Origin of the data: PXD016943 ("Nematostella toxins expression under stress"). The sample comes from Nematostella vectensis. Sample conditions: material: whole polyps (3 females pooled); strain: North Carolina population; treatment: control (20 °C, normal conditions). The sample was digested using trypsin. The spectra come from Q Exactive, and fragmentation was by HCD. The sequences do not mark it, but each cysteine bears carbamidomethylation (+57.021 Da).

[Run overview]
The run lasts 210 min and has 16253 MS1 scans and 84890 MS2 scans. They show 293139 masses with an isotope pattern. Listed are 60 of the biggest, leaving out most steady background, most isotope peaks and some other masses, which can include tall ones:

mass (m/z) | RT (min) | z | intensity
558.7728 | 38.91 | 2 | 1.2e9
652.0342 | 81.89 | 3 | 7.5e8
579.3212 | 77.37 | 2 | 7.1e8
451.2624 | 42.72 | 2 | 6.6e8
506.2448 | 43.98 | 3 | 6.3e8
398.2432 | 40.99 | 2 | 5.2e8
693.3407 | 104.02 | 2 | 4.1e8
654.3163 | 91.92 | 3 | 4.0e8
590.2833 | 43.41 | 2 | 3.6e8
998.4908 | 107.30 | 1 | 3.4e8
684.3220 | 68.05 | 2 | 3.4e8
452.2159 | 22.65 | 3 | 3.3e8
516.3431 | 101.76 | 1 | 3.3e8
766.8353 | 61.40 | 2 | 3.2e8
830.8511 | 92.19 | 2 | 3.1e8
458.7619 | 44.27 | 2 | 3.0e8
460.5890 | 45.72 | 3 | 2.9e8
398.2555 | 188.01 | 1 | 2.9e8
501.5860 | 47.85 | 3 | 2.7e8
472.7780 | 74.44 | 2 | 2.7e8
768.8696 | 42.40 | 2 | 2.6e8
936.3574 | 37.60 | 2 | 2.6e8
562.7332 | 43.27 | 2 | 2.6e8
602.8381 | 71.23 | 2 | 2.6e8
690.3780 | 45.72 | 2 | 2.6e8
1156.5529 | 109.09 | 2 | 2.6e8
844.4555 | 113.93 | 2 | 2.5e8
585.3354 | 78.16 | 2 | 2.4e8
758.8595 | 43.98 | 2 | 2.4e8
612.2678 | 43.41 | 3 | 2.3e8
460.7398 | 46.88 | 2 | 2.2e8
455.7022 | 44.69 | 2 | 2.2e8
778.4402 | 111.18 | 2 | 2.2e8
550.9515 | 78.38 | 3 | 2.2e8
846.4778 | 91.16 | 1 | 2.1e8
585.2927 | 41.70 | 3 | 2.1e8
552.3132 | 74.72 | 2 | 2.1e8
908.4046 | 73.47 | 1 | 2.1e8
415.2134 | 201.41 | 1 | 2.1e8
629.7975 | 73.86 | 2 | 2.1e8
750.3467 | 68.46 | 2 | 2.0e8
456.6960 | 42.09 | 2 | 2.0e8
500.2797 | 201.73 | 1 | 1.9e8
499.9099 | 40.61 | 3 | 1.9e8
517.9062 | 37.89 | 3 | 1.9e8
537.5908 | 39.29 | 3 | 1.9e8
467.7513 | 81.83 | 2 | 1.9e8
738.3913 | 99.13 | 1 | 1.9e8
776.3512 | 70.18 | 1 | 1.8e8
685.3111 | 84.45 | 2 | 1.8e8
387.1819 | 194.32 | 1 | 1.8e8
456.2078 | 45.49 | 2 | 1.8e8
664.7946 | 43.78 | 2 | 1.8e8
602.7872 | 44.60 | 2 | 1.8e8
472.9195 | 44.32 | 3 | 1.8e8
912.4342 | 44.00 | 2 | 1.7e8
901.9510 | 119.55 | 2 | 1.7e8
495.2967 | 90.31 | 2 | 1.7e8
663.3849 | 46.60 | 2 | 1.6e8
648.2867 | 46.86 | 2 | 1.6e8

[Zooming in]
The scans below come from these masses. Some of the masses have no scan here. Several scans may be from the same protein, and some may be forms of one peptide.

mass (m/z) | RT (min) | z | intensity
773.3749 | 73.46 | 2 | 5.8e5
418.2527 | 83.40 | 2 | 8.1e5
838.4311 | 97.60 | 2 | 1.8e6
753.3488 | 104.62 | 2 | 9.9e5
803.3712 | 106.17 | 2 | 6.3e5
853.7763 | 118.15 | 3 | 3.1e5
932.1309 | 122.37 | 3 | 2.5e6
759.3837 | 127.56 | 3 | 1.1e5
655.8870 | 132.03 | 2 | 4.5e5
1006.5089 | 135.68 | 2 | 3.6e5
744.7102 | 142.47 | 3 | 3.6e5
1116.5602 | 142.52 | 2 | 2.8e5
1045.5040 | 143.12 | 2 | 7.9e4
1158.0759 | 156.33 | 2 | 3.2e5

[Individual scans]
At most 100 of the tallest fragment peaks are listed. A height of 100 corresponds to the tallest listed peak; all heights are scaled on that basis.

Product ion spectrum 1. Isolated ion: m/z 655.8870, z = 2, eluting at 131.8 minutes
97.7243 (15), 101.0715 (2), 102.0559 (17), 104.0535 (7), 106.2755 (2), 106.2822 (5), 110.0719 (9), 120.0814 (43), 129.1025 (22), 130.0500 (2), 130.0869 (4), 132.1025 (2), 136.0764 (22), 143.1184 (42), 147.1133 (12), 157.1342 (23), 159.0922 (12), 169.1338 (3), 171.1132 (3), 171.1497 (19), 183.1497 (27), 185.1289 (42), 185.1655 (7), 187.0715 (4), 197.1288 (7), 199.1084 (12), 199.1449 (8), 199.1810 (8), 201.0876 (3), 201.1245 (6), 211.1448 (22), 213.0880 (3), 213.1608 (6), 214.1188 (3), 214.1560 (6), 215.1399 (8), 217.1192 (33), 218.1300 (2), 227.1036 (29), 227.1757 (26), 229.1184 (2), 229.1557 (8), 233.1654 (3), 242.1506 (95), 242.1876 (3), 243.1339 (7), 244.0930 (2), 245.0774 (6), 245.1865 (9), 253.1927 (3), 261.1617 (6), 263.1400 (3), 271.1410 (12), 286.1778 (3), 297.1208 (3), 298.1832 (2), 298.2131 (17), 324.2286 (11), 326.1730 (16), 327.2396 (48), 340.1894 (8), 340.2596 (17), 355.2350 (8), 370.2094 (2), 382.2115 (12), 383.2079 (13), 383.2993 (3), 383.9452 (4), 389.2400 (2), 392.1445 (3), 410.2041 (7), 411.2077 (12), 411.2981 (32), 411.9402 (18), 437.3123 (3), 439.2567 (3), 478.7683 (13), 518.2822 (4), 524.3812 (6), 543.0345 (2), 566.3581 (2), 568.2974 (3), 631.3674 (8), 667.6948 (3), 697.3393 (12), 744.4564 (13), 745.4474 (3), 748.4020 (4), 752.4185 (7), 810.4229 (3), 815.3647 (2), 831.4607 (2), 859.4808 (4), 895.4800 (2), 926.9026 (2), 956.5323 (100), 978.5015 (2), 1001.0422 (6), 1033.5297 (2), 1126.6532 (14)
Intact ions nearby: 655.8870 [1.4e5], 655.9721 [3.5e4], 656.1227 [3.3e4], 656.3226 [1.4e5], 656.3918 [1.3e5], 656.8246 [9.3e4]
Candidate peptides:
#1 LAGIPDLLEELK | 0.99
Protein: Ankyrin repeat domain-containing protein (NEMVEDRAFT_v1g11085, A7SKB1)
Labelled peaks: 102.0559 -> Imm-E; 129.1025 -> y1-H2O; 130.0869 -> y1-NH3; 147.1133 -> y1; 157.1342 -> a2; 185.1289 -> b2; 214.1560 -> a3; 242.1506 -> b3; 242.1876 -> y2-H2O; 326.1730 -> int. IPD; 327.2396 -> a4; 355.2350 -> b4; 389.2400 -> y3; 439.2567 -> int. IPDL; 478.7683 -> y8²⁺; 518.2822 -> y4; 568.2974 -> int. PDLLE; 631.3674 -> y5; 697.3393 -> int. PDLLEE; 744.4564 -> y6; 859.4808 -> y7; 956.5323 -> y8

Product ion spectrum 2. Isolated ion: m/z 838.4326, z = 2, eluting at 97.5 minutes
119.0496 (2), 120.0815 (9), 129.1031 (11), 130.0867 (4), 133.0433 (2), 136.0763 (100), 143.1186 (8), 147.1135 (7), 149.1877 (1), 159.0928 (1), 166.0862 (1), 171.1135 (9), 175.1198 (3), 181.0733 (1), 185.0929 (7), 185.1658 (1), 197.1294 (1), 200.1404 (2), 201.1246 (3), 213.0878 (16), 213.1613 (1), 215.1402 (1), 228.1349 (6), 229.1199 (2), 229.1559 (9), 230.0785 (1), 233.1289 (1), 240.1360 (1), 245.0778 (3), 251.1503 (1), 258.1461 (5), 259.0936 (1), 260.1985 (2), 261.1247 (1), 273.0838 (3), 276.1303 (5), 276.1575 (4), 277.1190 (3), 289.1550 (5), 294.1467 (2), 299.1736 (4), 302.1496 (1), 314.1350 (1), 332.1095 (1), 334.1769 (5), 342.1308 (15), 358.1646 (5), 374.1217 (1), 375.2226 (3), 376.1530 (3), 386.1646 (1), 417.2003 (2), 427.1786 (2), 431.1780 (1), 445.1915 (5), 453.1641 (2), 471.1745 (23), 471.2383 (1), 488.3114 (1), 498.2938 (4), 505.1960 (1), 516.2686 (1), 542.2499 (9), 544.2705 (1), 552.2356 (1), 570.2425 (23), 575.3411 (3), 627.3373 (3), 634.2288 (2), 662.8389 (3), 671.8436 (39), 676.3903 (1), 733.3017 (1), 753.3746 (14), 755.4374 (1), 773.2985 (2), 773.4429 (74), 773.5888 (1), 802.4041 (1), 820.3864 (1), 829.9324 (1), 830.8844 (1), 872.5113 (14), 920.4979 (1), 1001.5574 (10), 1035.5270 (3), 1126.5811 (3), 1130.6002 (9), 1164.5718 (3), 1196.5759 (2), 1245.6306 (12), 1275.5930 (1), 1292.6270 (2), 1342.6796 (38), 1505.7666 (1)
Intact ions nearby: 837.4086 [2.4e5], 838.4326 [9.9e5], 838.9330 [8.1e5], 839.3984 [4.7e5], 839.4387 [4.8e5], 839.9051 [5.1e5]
Candidate peptides:
#1 GLYPDEEVPTSLVEK | 0.99
Protein: Eukaryotic translation initiation factor 3 subunit E (v1g163572, A7RWP6)
Labelled peaks: 129.1031 -> y1-H2O; 130.0867 -> y1-NH3; 136.0763 -> Imm-Y; 143.1186 -> a2; 147.1135 -> y1; 171.1135 -> b2; 185.0929 -> int. PD-CO; 185.1658 -> int. LV-CO; 197.1294 -> int. VP; 201.1246 -> int. SL; 213.0878 -> int. PD; 213.1613 -> int. LV; 229.1199 -> int. EV; 233.1289 -> int. YP-CO; 245.0778 -> int. DE; 258.1461 -> y2-H2O; 259.0936 -> int. EE; 261.1247 -> int. YP; 276.1575 -> y2; 334.1769 -> b3; 342.1308 -> int. PDE; 358.1646 -> int. EEV; 374.1217 -> int. DEE; 375.2226 -> y3; 376.1530 -> int. YPD; 471.1745 -> int. PDEE; 488.3114 -> y4; 498.2938 -> int. PTSLV; 505.1960 -> int. YPDE; 570.2425 -> int. PDEEV; 575.3411 -> y5; 627.3373 -> int. PTSLVE; 662.8389 -> y12-H2O²⁺; 671.8436 -> y12²⁺; 676.3903 -> y6; 753.3746 -> y13²⁺; 755.4374 -> y7-H2O; 773.4429 -> y7; 872.5113 -> y8; 1001.5574 -> y9; 1130.6002 -> y10; 1245.6306 -> y11; 1342.6796 -> y12

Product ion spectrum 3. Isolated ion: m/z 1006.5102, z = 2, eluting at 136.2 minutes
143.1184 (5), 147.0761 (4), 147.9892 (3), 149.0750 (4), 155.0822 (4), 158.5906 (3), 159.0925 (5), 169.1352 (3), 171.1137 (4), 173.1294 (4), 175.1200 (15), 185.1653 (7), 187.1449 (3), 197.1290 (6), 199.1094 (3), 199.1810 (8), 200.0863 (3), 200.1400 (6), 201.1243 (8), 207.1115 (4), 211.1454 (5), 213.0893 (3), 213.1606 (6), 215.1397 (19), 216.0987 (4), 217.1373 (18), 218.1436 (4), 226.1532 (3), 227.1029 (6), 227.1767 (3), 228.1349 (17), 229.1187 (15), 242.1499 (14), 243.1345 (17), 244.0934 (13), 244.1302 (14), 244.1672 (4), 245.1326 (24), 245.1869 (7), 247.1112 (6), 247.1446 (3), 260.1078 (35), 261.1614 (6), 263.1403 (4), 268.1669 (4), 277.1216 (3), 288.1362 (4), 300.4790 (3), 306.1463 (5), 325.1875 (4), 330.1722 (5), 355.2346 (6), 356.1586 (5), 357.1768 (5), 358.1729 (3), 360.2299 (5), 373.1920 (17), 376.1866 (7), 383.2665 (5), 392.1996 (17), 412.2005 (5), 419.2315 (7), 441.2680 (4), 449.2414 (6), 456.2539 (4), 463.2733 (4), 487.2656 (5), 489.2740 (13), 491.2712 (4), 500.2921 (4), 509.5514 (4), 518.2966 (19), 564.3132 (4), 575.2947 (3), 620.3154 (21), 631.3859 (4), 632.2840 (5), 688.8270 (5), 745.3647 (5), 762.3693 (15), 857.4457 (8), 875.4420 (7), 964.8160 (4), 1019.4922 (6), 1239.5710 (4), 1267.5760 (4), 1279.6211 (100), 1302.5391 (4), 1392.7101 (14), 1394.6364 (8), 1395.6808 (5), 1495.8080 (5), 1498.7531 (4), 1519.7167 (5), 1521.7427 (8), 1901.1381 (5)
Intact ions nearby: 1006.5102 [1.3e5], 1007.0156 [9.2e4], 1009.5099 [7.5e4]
Candidate peptides:
#1 MLFVEIPYTLATEEAER | 0.90
Protein: COP9 signalosome complex subunit 6 (NEMVEDRAFT_v1g122914, A7SLN0)
Labelled peaks: 175.1200 -> y1; 217.1373 -> a2; 245.1326 -> b2; 358.1729 -> y3-NH3; 360.2299 -> int. LFV; 376.1866 -> int. FVE; 392.1996 -> b3; 449.2414 -> int. YTLA; 463.2733 -> a4; 489.2740 -> int. LFVE; 491.2712 -> b4; 620.3154 -> b5; 875.4420 -> y15-H2O²⁺; 1019.4922 -> y9; 1279.6211 -> y11; 1392.7101 -> y12; 1521.7427 -> y13

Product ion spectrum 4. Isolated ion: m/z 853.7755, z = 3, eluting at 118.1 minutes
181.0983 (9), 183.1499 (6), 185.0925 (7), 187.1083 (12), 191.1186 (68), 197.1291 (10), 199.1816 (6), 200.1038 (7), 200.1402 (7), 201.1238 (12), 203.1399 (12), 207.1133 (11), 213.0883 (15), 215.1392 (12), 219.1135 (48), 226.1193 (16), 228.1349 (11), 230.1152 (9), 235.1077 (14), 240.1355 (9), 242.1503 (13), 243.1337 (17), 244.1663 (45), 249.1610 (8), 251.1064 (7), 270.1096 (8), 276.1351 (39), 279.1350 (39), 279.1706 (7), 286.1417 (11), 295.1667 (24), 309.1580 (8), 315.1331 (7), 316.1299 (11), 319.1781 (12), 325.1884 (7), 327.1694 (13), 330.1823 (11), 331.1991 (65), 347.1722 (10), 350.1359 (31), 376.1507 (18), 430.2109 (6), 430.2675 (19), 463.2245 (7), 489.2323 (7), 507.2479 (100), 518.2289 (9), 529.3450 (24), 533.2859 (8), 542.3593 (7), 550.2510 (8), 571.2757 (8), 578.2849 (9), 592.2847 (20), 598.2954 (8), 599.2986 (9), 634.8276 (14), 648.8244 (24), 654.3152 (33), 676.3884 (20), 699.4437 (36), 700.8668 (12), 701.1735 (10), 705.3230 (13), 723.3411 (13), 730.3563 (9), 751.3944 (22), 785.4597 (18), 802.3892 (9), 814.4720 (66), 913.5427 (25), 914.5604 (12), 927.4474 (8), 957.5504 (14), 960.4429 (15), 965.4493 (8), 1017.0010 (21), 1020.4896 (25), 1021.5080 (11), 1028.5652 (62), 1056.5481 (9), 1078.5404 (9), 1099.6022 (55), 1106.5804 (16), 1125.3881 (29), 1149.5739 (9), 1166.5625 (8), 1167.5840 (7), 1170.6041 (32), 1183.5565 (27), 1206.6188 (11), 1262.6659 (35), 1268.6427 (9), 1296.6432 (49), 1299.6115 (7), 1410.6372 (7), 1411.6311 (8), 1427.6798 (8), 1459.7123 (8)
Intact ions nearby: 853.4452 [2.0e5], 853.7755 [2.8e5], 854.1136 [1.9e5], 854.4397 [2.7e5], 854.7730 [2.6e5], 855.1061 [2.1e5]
Candidate peptides:
#1 FAGATFRPGDYLYADVDGIVVSPK picked at isotope +1 | 0.99
Protein: 4-hydroxy-4-methyl-2-oxoglutarate aldolase (NEMVEDRAFT_v1g131218, A7STJ3)
Labelled peaks: 185.0925 -> int. SP; 187.1083 -> int. VS; 191.1186 -> a2; 200.1038 -> int. AGA; 207.1133 -> int. YA-CO; 219.1135 -> b2; 230.1152 -> int. GAT; 235.1077 -> int. YA; 244.1663 -> y2; 270.1096 -> int. PGD; 276.1351 -> b3; 286.1417 -> int. ADV; 319.1781 -> a4; 331.1991 -> y3; 347.1722 -> b4; 350.1359 -> int. YAD; 430.2109 -> b5-H2O; 430.2675 -> y4; 592.2847 -> b11²⁺; 648.8244 -> b12²⁺; 699.4437 -> y7; 730.3563 -> b13²⁺; 751.3944 -> b7; 814.4720 -> y8; 913.5427 -> y9; 1020.4896 -> b10; 1028.5652 -> y10; 1099.6022 -> y11; 1106.5804 -> y20²⁺; 1170.6041 -> y22²⁺; 1183.5565 -> b11; 1262.6659 -> y12; 1268.6427 -> a12; 1296.6432 -> b12; 1459.7123 -> b13

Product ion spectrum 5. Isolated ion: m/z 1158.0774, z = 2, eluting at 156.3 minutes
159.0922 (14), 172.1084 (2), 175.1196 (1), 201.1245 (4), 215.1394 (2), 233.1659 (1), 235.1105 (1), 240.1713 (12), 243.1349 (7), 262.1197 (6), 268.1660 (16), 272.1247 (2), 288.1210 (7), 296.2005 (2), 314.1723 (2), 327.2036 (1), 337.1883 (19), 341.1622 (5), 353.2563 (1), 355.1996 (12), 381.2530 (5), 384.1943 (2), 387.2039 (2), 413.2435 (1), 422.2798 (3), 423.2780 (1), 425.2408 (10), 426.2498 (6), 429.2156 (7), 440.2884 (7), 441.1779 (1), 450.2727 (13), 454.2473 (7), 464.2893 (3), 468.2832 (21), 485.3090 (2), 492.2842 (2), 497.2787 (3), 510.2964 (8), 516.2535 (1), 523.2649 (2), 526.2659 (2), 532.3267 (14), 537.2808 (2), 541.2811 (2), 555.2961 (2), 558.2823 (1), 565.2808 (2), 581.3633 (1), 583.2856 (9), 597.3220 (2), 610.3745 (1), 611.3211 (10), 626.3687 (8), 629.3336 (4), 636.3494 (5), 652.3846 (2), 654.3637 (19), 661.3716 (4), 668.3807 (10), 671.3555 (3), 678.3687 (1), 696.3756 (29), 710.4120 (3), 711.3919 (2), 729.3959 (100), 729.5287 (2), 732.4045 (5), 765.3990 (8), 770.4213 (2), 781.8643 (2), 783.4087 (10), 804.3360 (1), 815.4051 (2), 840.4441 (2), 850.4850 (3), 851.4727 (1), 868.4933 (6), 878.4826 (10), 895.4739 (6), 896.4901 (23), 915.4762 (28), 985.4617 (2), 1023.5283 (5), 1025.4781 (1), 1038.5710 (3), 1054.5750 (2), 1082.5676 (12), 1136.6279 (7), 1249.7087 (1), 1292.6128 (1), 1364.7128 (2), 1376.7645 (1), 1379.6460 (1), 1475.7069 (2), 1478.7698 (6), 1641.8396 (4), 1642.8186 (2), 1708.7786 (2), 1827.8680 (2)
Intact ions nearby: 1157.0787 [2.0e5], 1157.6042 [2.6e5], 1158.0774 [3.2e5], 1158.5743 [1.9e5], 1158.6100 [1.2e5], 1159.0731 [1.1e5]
Candidate peptides:
#1 TADLSDAYNDILQYAEPIFR | 0.90
Protein: 4-hydroxy-4-methyl-2-oxoglutarate aldolase (NEMVEDRAFT_v1g131218, A7STJ3)
Labelled peaks: 175.1196 -> y1; 288.1210 -> b3; 532.3267 -> y4; 661.3716 -> y5; 732.4045 -> y6; 895.4739 -> y7; 1023.5283 -> y8; 1136.6279 -> y9; 1249.7087 -> y10; 1292.6128 -> b12; 1364.7128 -> y11; 1478.7698 -> y12; 1641.8396 -> y13

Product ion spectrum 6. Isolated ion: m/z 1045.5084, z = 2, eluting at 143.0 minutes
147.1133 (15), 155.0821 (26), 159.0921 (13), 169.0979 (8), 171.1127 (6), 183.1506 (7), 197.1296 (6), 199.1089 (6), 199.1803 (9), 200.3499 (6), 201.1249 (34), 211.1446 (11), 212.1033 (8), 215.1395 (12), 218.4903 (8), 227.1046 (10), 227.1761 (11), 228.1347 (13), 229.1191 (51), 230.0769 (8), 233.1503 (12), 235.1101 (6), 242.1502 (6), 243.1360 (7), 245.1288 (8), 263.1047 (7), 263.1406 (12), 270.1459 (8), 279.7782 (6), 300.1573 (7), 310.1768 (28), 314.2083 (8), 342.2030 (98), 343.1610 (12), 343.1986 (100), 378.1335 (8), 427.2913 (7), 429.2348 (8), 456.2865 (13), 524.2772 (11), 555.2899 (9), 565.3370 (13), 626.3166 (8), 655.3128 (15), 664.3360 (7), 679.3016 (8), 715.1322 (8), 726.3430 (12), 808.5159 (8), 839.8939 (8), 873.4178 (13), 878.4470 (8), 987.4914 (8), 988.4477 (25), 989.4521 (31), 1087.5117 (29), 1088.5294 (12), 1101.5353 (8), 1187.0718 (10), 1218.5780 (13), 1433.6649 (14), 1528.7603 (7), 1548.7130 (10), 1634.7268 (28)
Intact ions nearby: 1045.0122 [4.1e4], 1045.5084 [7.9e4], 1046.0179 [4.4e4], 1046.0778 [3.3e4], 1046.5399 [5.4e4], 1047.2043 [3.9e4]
Candidate peptides:
#1 LDLLSNTNMVDFAMDVYK picked at isotope +1 | 0.98
Protein: Eukaryotic translation initiation factor 3 subunit E (v1g163572, A7RWP6)
Labelled peaks: 147.1133 -> y1; 199.1803 -> int. LL-CO; 201.1249 -> a2; 227.1761 -> int. LL; 229.1191 -> b2; 235.1101 -> int. DF-CO; 263.1047 -> int. DF; 263.1406 -> int. VY; 310.1768 -> y2; 314.2083 -> a3; 342.2030 -> b3; 429.2348 -> int. DLLS; 524.2772 -> y4; 655.3128 -> y5; 726.3430 -> y6; 873.4178 -> y7; 988.4477 -> y8; 989.4521 -> y8 iso1; 1087.5117 -> y9; 1548.7130 -> b14-NH3; 1634.7268 -> y14

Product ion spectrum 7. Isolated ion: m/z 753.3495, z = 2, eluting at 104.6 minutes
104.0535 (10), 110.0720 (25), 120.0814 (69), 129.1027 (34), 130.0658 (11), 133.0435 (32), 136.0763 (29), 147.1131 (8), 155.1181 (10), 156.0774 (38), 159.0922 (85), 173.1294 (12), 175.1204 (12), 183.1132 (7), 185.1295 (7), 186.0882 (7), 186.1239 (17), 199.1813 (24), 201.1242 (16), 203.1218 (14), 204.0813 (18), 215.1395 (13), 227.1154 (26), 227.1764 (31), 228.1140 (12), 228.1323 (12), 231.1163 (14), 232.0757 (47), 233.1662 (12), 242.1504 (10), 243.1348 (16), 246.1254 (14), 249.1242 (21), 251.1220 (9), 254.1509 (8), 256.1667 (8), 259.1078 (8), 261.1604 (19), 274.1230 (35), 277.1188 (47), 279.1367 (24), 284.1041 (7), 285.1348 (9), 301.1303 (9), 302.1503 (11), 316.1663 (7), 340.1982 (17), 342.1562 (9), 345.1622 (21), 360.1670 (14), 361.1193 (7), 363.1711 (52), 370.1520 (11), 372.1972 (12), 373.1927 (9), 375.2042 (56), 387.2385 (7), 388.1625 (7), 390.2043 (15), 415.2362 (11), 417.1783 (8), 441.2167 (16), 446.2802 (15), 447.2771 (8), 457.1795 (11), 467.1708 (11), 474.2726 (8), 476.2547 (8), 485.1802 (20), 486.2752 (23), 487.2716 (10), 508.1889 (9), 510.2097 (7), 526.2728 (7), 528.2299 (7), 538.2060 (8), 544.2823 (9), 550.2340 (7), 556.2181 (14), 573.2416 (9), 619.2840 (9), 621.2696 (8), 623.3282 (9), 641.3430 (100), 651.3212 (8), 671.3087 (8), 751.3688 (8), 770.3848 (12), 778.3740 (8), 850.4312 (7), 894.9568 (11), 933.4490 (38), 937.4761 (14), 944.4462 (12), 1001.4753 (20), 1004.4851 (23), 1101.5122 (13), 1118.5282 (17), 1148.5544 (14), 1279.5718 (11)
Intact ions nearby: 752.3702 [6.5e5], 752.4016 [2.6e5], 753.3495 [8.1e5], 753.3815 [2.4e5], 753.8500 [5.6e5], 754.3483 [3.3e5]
Candidate peptides:
#1 GGSWNAYEPGFLAH | 0.99
Protein: Eukaryotic translation initiation factor 3 subunit E (v1g163572, A7RWP6)
Labelled peaks: 110.0720 -> Imm-H; 120.0814 -> Imm-F; 136.0763 -> Imm-Y; 156.0774 -> y1; 159.0922 -> Imm-W; 227.1154 -> y2; 302.1503 -> int. PGF; 340.1982 -> y3; 360.1670 -> a4; 370.1520 -> b4-H2O; 388.1625 -> b4; 415.2362 -> int. PGFL; 485.1802 -> b5-NH3; 486.2752 -> int. PGFLA; 487.2716 -> y4; 544.2823 -> y5; 556.2181 -> b6-NH3; 573.2416 -> b6; 641.3430 -> y6; 770.3848 -> y7; 933.4490 -> y8; 1004.4851 -> y9; 1101.5122 -> y10-NH3; 1118.5282 -> y10; 1279.5718 -> b12

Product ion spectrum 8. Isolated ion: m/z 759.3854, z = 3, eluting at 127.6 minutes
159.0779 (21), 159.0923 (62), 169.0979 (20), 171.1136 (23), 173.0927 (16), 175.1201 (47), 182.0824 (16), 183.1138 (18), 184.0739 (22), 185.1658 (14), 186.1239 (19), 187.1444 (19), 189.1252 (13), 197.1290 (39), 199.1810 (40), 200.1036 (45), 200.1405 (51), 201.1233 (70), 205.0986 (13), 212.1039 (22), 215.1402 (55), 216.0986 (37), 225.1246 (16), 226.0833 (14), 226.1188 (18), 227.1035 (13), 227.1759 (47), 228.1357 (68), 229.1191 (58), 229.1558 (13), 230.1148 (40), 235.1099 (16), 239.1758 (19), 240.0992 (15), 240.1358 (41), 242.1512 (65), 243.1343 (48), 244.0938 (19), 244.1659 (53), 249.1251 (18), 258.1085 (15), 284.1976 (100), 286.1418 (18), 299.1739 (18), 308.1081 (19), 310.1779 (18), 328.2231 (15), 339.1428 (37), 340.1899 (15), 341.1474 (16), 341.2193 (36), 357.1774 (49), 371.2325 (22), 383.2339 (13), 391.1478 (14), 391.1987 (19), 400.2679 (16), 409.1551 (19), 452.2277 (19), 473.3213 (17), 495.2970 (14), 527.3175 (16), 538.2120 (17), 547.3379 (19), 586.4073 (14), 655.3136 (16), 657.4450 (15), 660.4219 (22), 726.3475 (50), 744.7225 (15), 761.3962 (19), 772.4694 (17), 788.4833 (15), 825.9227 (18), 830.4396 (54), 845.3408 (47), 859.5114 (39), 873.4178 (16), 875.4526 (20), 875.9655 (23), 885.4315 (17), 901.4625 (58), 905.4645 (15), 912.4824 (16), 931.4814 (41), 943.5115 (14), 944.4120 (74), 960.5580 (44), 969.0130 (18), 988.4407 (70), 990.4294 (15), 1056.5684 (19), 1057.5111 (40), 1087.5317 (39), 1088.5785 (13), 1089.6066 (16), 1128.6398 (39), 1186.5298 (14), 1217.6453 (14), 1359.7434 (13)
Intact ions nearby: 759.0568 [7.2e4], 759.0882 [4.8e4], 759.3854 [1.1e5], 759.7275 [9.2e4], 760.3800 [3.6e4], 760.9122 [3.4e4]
Candidate peptides:
#1 GKLDLLSNTNMVDFAMDVYK picked at isotope +2 | 0.90
Protein: Eukaryotic translation initiation factor 3 subunit E (v1g163572, A7RWP6)
Labelled peaks: 169.0979 -> b2-NH3; 186.1239 -> b2; 310.1779 -> y2; 527.3175 -> b5; 655.3136 -> y5; 726.3475 -> y6; 873.4178 -> y7; 988.4407 -> y8; 1056.5684 -> b10

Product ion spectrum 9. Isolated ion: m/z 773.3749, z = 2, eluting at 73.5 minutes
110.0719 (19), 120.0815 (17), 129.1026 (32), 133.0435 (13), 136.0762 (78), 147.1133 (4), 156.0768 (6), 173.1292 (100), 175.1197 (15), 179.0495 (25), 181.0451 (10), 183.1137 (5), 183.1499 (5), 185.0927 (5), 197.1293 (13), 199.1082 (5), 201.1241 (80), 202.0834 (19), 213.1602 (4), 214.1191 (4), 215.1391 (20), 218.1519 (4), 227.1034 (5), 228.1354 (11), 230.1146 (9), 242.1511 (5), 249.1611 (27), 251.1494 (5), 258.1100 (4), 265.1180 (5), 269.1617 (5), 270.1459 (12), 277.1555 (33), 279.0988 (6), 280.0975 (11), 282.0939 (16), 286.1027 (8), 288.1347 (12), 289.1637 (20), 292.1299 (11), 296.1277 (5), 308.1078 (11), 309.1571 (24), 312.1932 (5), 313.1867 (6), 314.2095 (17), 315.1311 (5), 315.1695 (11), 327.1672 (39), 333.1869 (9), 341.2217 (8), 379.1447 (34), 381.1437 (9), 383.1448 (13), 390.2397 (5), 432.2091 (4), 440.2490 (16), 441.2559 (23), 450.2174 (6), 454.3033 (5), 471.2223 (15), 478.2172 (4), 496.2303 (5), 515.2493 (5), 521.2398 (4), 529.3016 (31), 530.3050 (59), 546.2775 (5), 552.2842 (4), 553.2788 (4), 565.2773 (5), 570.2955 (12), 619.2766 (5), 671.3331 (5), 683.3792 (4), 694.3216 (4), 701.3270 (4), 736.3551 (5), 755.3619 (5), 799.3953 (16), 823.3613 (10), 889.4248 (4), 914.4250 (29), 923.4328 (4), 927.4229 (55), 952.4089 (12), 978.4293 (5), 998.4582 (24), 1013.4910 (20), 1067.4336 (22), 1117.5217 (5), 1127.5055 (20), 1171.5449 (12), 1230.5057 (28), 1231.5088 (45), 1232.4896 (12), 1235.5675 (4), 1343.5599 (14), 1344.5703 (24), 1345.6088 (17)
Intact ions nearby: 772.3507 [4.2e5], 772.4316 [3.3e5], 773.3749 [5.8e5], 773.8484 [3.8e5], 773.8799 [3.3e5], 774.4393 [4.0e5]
Candidate peptides:
#1 LSSSGTVDGATVSDHL | 0.99
Protein: COP9 signalosome complex subunit 6 (NEMVEDRAFT_v1g122914, A7SLN0)
Labelled peaks: 110.0719 -> Imm-H; 173.1292 -> a2; 183.1137 -> b2-H2O; 201.1241 -> b2; 230.1146 -> int. GAT; 251.1494 -> y2-H2O; 269.1617 -> y2; 270.1459 -> b3-H2O; 432.2091 -> b5; 471.2223 -> y4; 515.2493 -> b6-H2O; 552.2842 -> y5-H2O; 570.2955 -> y5; 671.3331 -> y6; 799.3953 -> y8; 914.4250 -> y9; 1013.4910 -> y10; 1171.5449 -> y12; 1345.6088 -> y14

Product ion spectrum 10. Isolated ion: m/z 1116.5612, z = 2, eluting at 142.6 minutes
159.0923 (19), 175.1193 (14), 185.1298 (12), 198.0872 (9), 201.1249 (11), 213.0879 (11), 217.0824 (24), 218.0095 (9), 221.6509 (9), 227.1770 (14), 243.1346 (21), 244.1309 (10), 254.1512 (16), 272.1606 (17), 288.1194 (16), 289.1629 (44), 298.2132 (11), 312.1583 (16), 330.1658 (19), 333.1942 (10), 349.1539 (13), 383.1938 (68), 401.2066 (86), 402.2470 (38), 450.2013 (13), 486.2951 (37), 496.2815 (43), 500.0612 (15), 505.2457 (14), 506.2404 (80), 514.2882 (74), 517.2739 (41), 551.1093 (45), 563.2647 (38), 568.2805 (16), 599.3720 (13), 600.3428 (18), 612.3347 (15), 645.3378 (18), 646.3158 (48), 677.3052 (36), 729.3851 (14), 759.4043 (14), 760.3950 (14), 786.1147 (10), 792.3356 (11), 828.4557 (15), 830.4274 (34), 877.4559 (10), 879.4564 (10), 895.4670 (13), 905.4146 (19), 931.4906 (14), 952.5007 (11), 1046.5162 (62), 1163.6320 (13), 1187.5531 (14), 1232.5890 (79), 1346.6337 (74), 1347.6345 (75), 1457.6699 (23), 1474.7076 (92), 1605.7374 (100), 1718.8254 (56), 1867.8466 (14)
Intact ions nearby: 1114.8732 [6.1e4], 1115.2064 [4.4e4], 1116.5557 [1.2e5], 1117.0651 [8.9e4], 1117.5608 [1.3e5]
Candidate peptides:
#1 LASEILMQNWDTALEDLNR | 0.99
Protein: Eukaryotic translation initiation factor 3 subunit E (v1g163572, A7RWP6)
Labelled peaks: 159.0923 -> Imm-W; 175.1193 -> y1; 185.1298 -> b2; 217.0824 -> int. SE; 227.1770 -> int. IL; 243.1346 -> int. EI; 254.1512 -> b3-H2O; 272.1606 -> b3; 288.1194 -> int. ASE; 289.1629 -> y2; 312.1583 -> int. SEI-H2O; 330.1658 -> int. SEI; 383.1938 -> b4-H2O; 401.2066 -> b4; 402.2470 -> y3; 486.2951 -> a5; 496.2815 -> b5-H2O; 514.2882 -> b5; 517.2739 -> y4; 646.3158 -> y5; 759.4043 -> y6; 830.4274 -> y7; 931.4906 -> y8; 1046.5162 -> y9; 1232.5890 -> y10; 1346.6337 -> y11; 1347.6345 -> y11 iso1; 1457.6699 -> y12-NH3; 1474.7076 -> y12; 1605.7374 -> y13; 1718.8254 -> y14

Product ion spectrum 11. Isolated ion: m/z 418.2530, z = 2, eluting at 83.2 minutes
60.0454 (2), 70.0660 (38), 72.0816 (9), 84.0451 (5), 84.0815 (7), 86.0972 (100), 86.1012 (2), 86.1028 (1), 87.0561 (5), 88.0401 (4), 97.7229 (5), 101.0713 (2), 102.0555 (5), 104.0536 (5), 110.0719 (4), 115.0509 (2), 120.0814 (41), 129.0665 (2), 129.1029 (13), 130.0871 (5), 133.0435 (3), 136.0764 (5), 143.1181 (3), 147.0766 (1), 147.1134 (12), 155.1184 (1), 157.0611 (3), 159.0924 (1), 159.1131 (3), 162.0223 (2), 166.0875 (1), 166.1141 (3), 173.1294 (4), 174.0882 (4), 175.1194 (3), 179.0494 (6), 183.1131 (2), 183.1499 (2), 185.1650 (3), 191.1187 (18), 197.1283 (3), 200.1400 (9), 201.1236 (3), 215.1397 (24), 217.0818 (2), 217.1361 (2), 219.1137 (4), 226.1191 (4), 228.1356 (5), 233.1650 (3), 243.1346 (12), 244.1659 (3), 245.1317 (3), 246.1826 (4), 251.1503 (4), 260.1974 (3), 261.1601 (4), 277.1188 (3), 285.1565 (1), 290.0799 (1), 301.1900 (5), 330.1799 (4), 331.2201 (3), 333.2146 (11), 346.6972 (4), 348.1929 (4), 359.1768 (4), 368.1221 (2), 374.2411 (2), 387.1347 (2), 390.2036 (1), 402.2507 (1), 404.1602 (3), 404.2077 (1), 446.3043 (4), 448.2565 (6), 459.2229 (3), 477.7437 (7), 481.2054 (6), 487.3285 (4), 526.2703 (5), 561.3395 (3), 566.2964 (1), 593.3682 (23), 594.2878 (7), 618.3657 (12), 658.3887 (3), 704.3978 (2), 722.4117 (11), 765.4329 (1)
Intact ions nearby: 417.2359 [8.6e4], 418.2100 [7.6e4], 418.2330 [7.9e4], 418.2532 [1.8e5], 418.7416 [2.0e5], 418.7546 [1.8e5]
Candidate peptides:
#1 LEFLSVK | 0.99
Protein: Eukaryotic translation initiation factor 3 subunit E (v1g163572, A7RWP6)
Labelled peaks: 60.0454 -> Imm-S; 72.0816 -> Imm-V; 84.0451 -> Imm-E-H2O; 84.0815 -> Imm-K-NH3; 86.0972 -> Imm-L/I; 102.0555 -> Imm-E; 120.0814 -> Imm-F; 129.1029 -> y1-H2O; 130.0871 -> y1-NH3; 147.1134 -> y1; 173.1294 -> int. LS-CO; 183.1131 -> int. LS-H2O; 201.1236 -> int. LS; 215.1397 -> a2; 233.1650 -> int. FL-CO; 243.1346 -> b2; 246.1826 -> y2; 261.1601 -> int. FL; 277.1188 -> int. EF; 330.1799 -> int. FLS-H2O; 333.2146 -> y3; 348.1929 -> int. FLS; 390.2036 -> b3; 593.3682 -> y5; 704.3978 -> y6-H2O; 722.4117 -> y6

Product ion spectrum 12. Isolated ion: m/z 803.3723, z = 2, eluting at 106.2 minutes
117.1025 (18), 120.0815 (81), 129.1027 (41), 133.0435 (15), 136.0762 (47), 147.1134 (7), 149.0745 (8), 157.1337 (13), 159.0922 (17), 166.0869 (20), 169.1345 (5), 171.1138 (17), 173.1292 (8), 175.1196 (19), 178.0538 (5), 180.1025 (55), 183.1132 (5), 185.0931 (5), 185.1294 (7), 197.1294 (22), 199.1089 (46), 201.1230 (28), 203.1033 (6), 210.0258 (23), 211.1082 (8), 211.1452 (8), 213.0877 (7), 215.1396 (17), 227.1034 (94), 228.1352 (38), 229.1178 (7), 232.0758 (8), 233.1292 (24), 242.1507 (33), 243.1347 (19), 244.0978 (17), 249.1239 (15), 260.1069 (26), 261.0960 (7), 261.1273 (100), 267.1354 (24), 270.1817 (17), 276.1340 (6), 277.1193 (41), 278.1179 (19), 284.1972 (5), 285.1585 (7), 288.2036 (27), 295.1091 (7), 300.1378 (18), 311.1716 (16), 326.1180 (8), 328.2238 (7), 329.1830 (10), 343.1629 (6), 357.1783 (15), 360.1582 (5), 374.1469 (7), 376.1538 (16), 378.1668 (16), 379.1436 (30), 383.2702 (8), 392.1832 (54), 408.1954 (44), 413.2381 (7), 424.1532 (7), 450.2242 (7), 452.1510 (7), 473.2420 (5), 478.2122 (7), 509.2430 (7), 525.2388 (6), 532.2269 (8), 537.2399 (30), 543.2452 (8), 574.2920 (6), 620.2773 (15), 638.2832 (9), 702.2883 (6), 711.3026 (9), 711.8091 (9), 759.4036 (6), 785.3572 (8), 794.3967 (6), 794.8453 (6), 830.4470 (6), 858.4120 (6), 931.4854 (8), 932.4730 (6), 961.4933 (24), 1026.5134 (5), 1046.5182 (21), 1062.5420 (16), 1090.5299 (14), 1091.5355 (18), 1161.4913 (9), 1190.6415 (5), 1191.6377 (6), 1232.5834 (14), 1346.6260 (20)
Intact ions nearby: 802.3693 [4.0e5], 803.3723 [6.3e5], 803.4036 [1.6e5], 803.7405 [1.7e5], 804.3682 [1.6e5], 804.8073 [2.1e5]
Against scan 10, this peptide measures about 626.38 Da lighter. The peaks in common include scan 10's y1, y6, y7, y8, y9, y10 and y11.
Candidate peptides:
#1 MQNWDTALEDLNR | 0.80
Protein: Eukaryotic translation initiation factor 3 subunit E (v1g163572, A7RWP6), if the peptide is right
Labelled peaks: 159.0922 -> Imm-W; 175.1196 -> y1; 260.1069 -> b2; 374.1469 -> b3; 759.4036 -> y6; 794.8453 -> prec-NH3²⁺; 830.4470 -> y7; 931.4854 -> y8; 1046.5182 -> y9; 1232.5834 -> y10; 1346.6260 -> y11

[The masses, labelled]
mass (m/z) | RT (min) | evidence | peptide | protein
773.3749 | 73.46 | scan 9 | LSSSGTVDGATVSDHL | COP9 signalosome complex subunit 6 (A7SLN0)
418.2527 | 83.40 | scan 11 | LEFLSVK | v1g163572
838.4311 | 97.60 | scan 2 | GLYPDEEVPTSLVEK | v1g163572
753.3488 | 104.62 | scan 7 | GGSWNAYEPGFLAH | v1g163572
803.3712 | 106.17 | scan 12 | MQNWDTALEDLNR (uncertain) | v1g163572, if the peptide is right
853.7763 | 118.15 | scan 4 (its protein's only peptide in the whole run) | FAGATFRPGDYLYADVDGIVVSPK picked at isotope +1 | 4-hydroxy-4-methyl-2-oxoglutarate aldolase (A7STJ3) (rests on one peptide)
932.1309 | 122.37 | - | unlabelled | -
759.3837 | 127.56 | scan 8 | GKLDLLSNTNMVDFAMDVYK picked at isotope +2 | v1g163572
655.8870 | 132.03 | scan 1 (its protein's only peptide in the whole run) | LAGIPDLLEELK | Ankyrin repeat domain-containing protein (A7SKB1) (rests on one peptide)
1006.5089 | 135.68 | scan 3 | MLFVEIPYTLATEEAER | COP9 signalosome complex subunit 6 (A7SLN0)
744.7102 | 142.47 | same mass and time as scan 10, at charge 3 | LASEILMQNWDTALEDLNR | v1g163572
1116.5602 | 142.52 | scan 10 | LASEILMQNWDTALEDLNR | v1g163572
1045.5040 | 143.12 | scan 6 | LDLLSNTNMVDFAMDVYK picked at isotope +1 | v1g163572
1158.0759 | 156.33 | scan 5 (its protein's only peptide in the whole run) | TADLSDAYNDILQYAEPIFR | 4-hydroxy-4-methyl-2-oxoglutarate aldolase (A7STJ3) (rests on one peptide)

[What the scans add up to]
- Scans 2, 6, 7, 8, 10 and 11: 6 peptides of Eukaryotic translation initiation factor 3 subunit E (v1g163572, A7RWP6). These scans cover residues 23-29, 40-74, 174-192 and 435-448 of its 448 residues. Scan 12 may belong here too.
- Scans 3 and 9: 2 peptides of COP9 signalosome complex subunit 6 (NEMVEDRAFT_v1g122914, A7SLN0). These scans cover residues 169-185 and 194-209 of its 315 residues.
- Scans 4 and 5: 2 peptides of 4-hydroxy-4-methyl-2-oxoglutarate aldolase (NEMVEDRAFT_v1g131218, A7STJ3). These scans cover residues 5-24 and 133-156 of its 165 residues.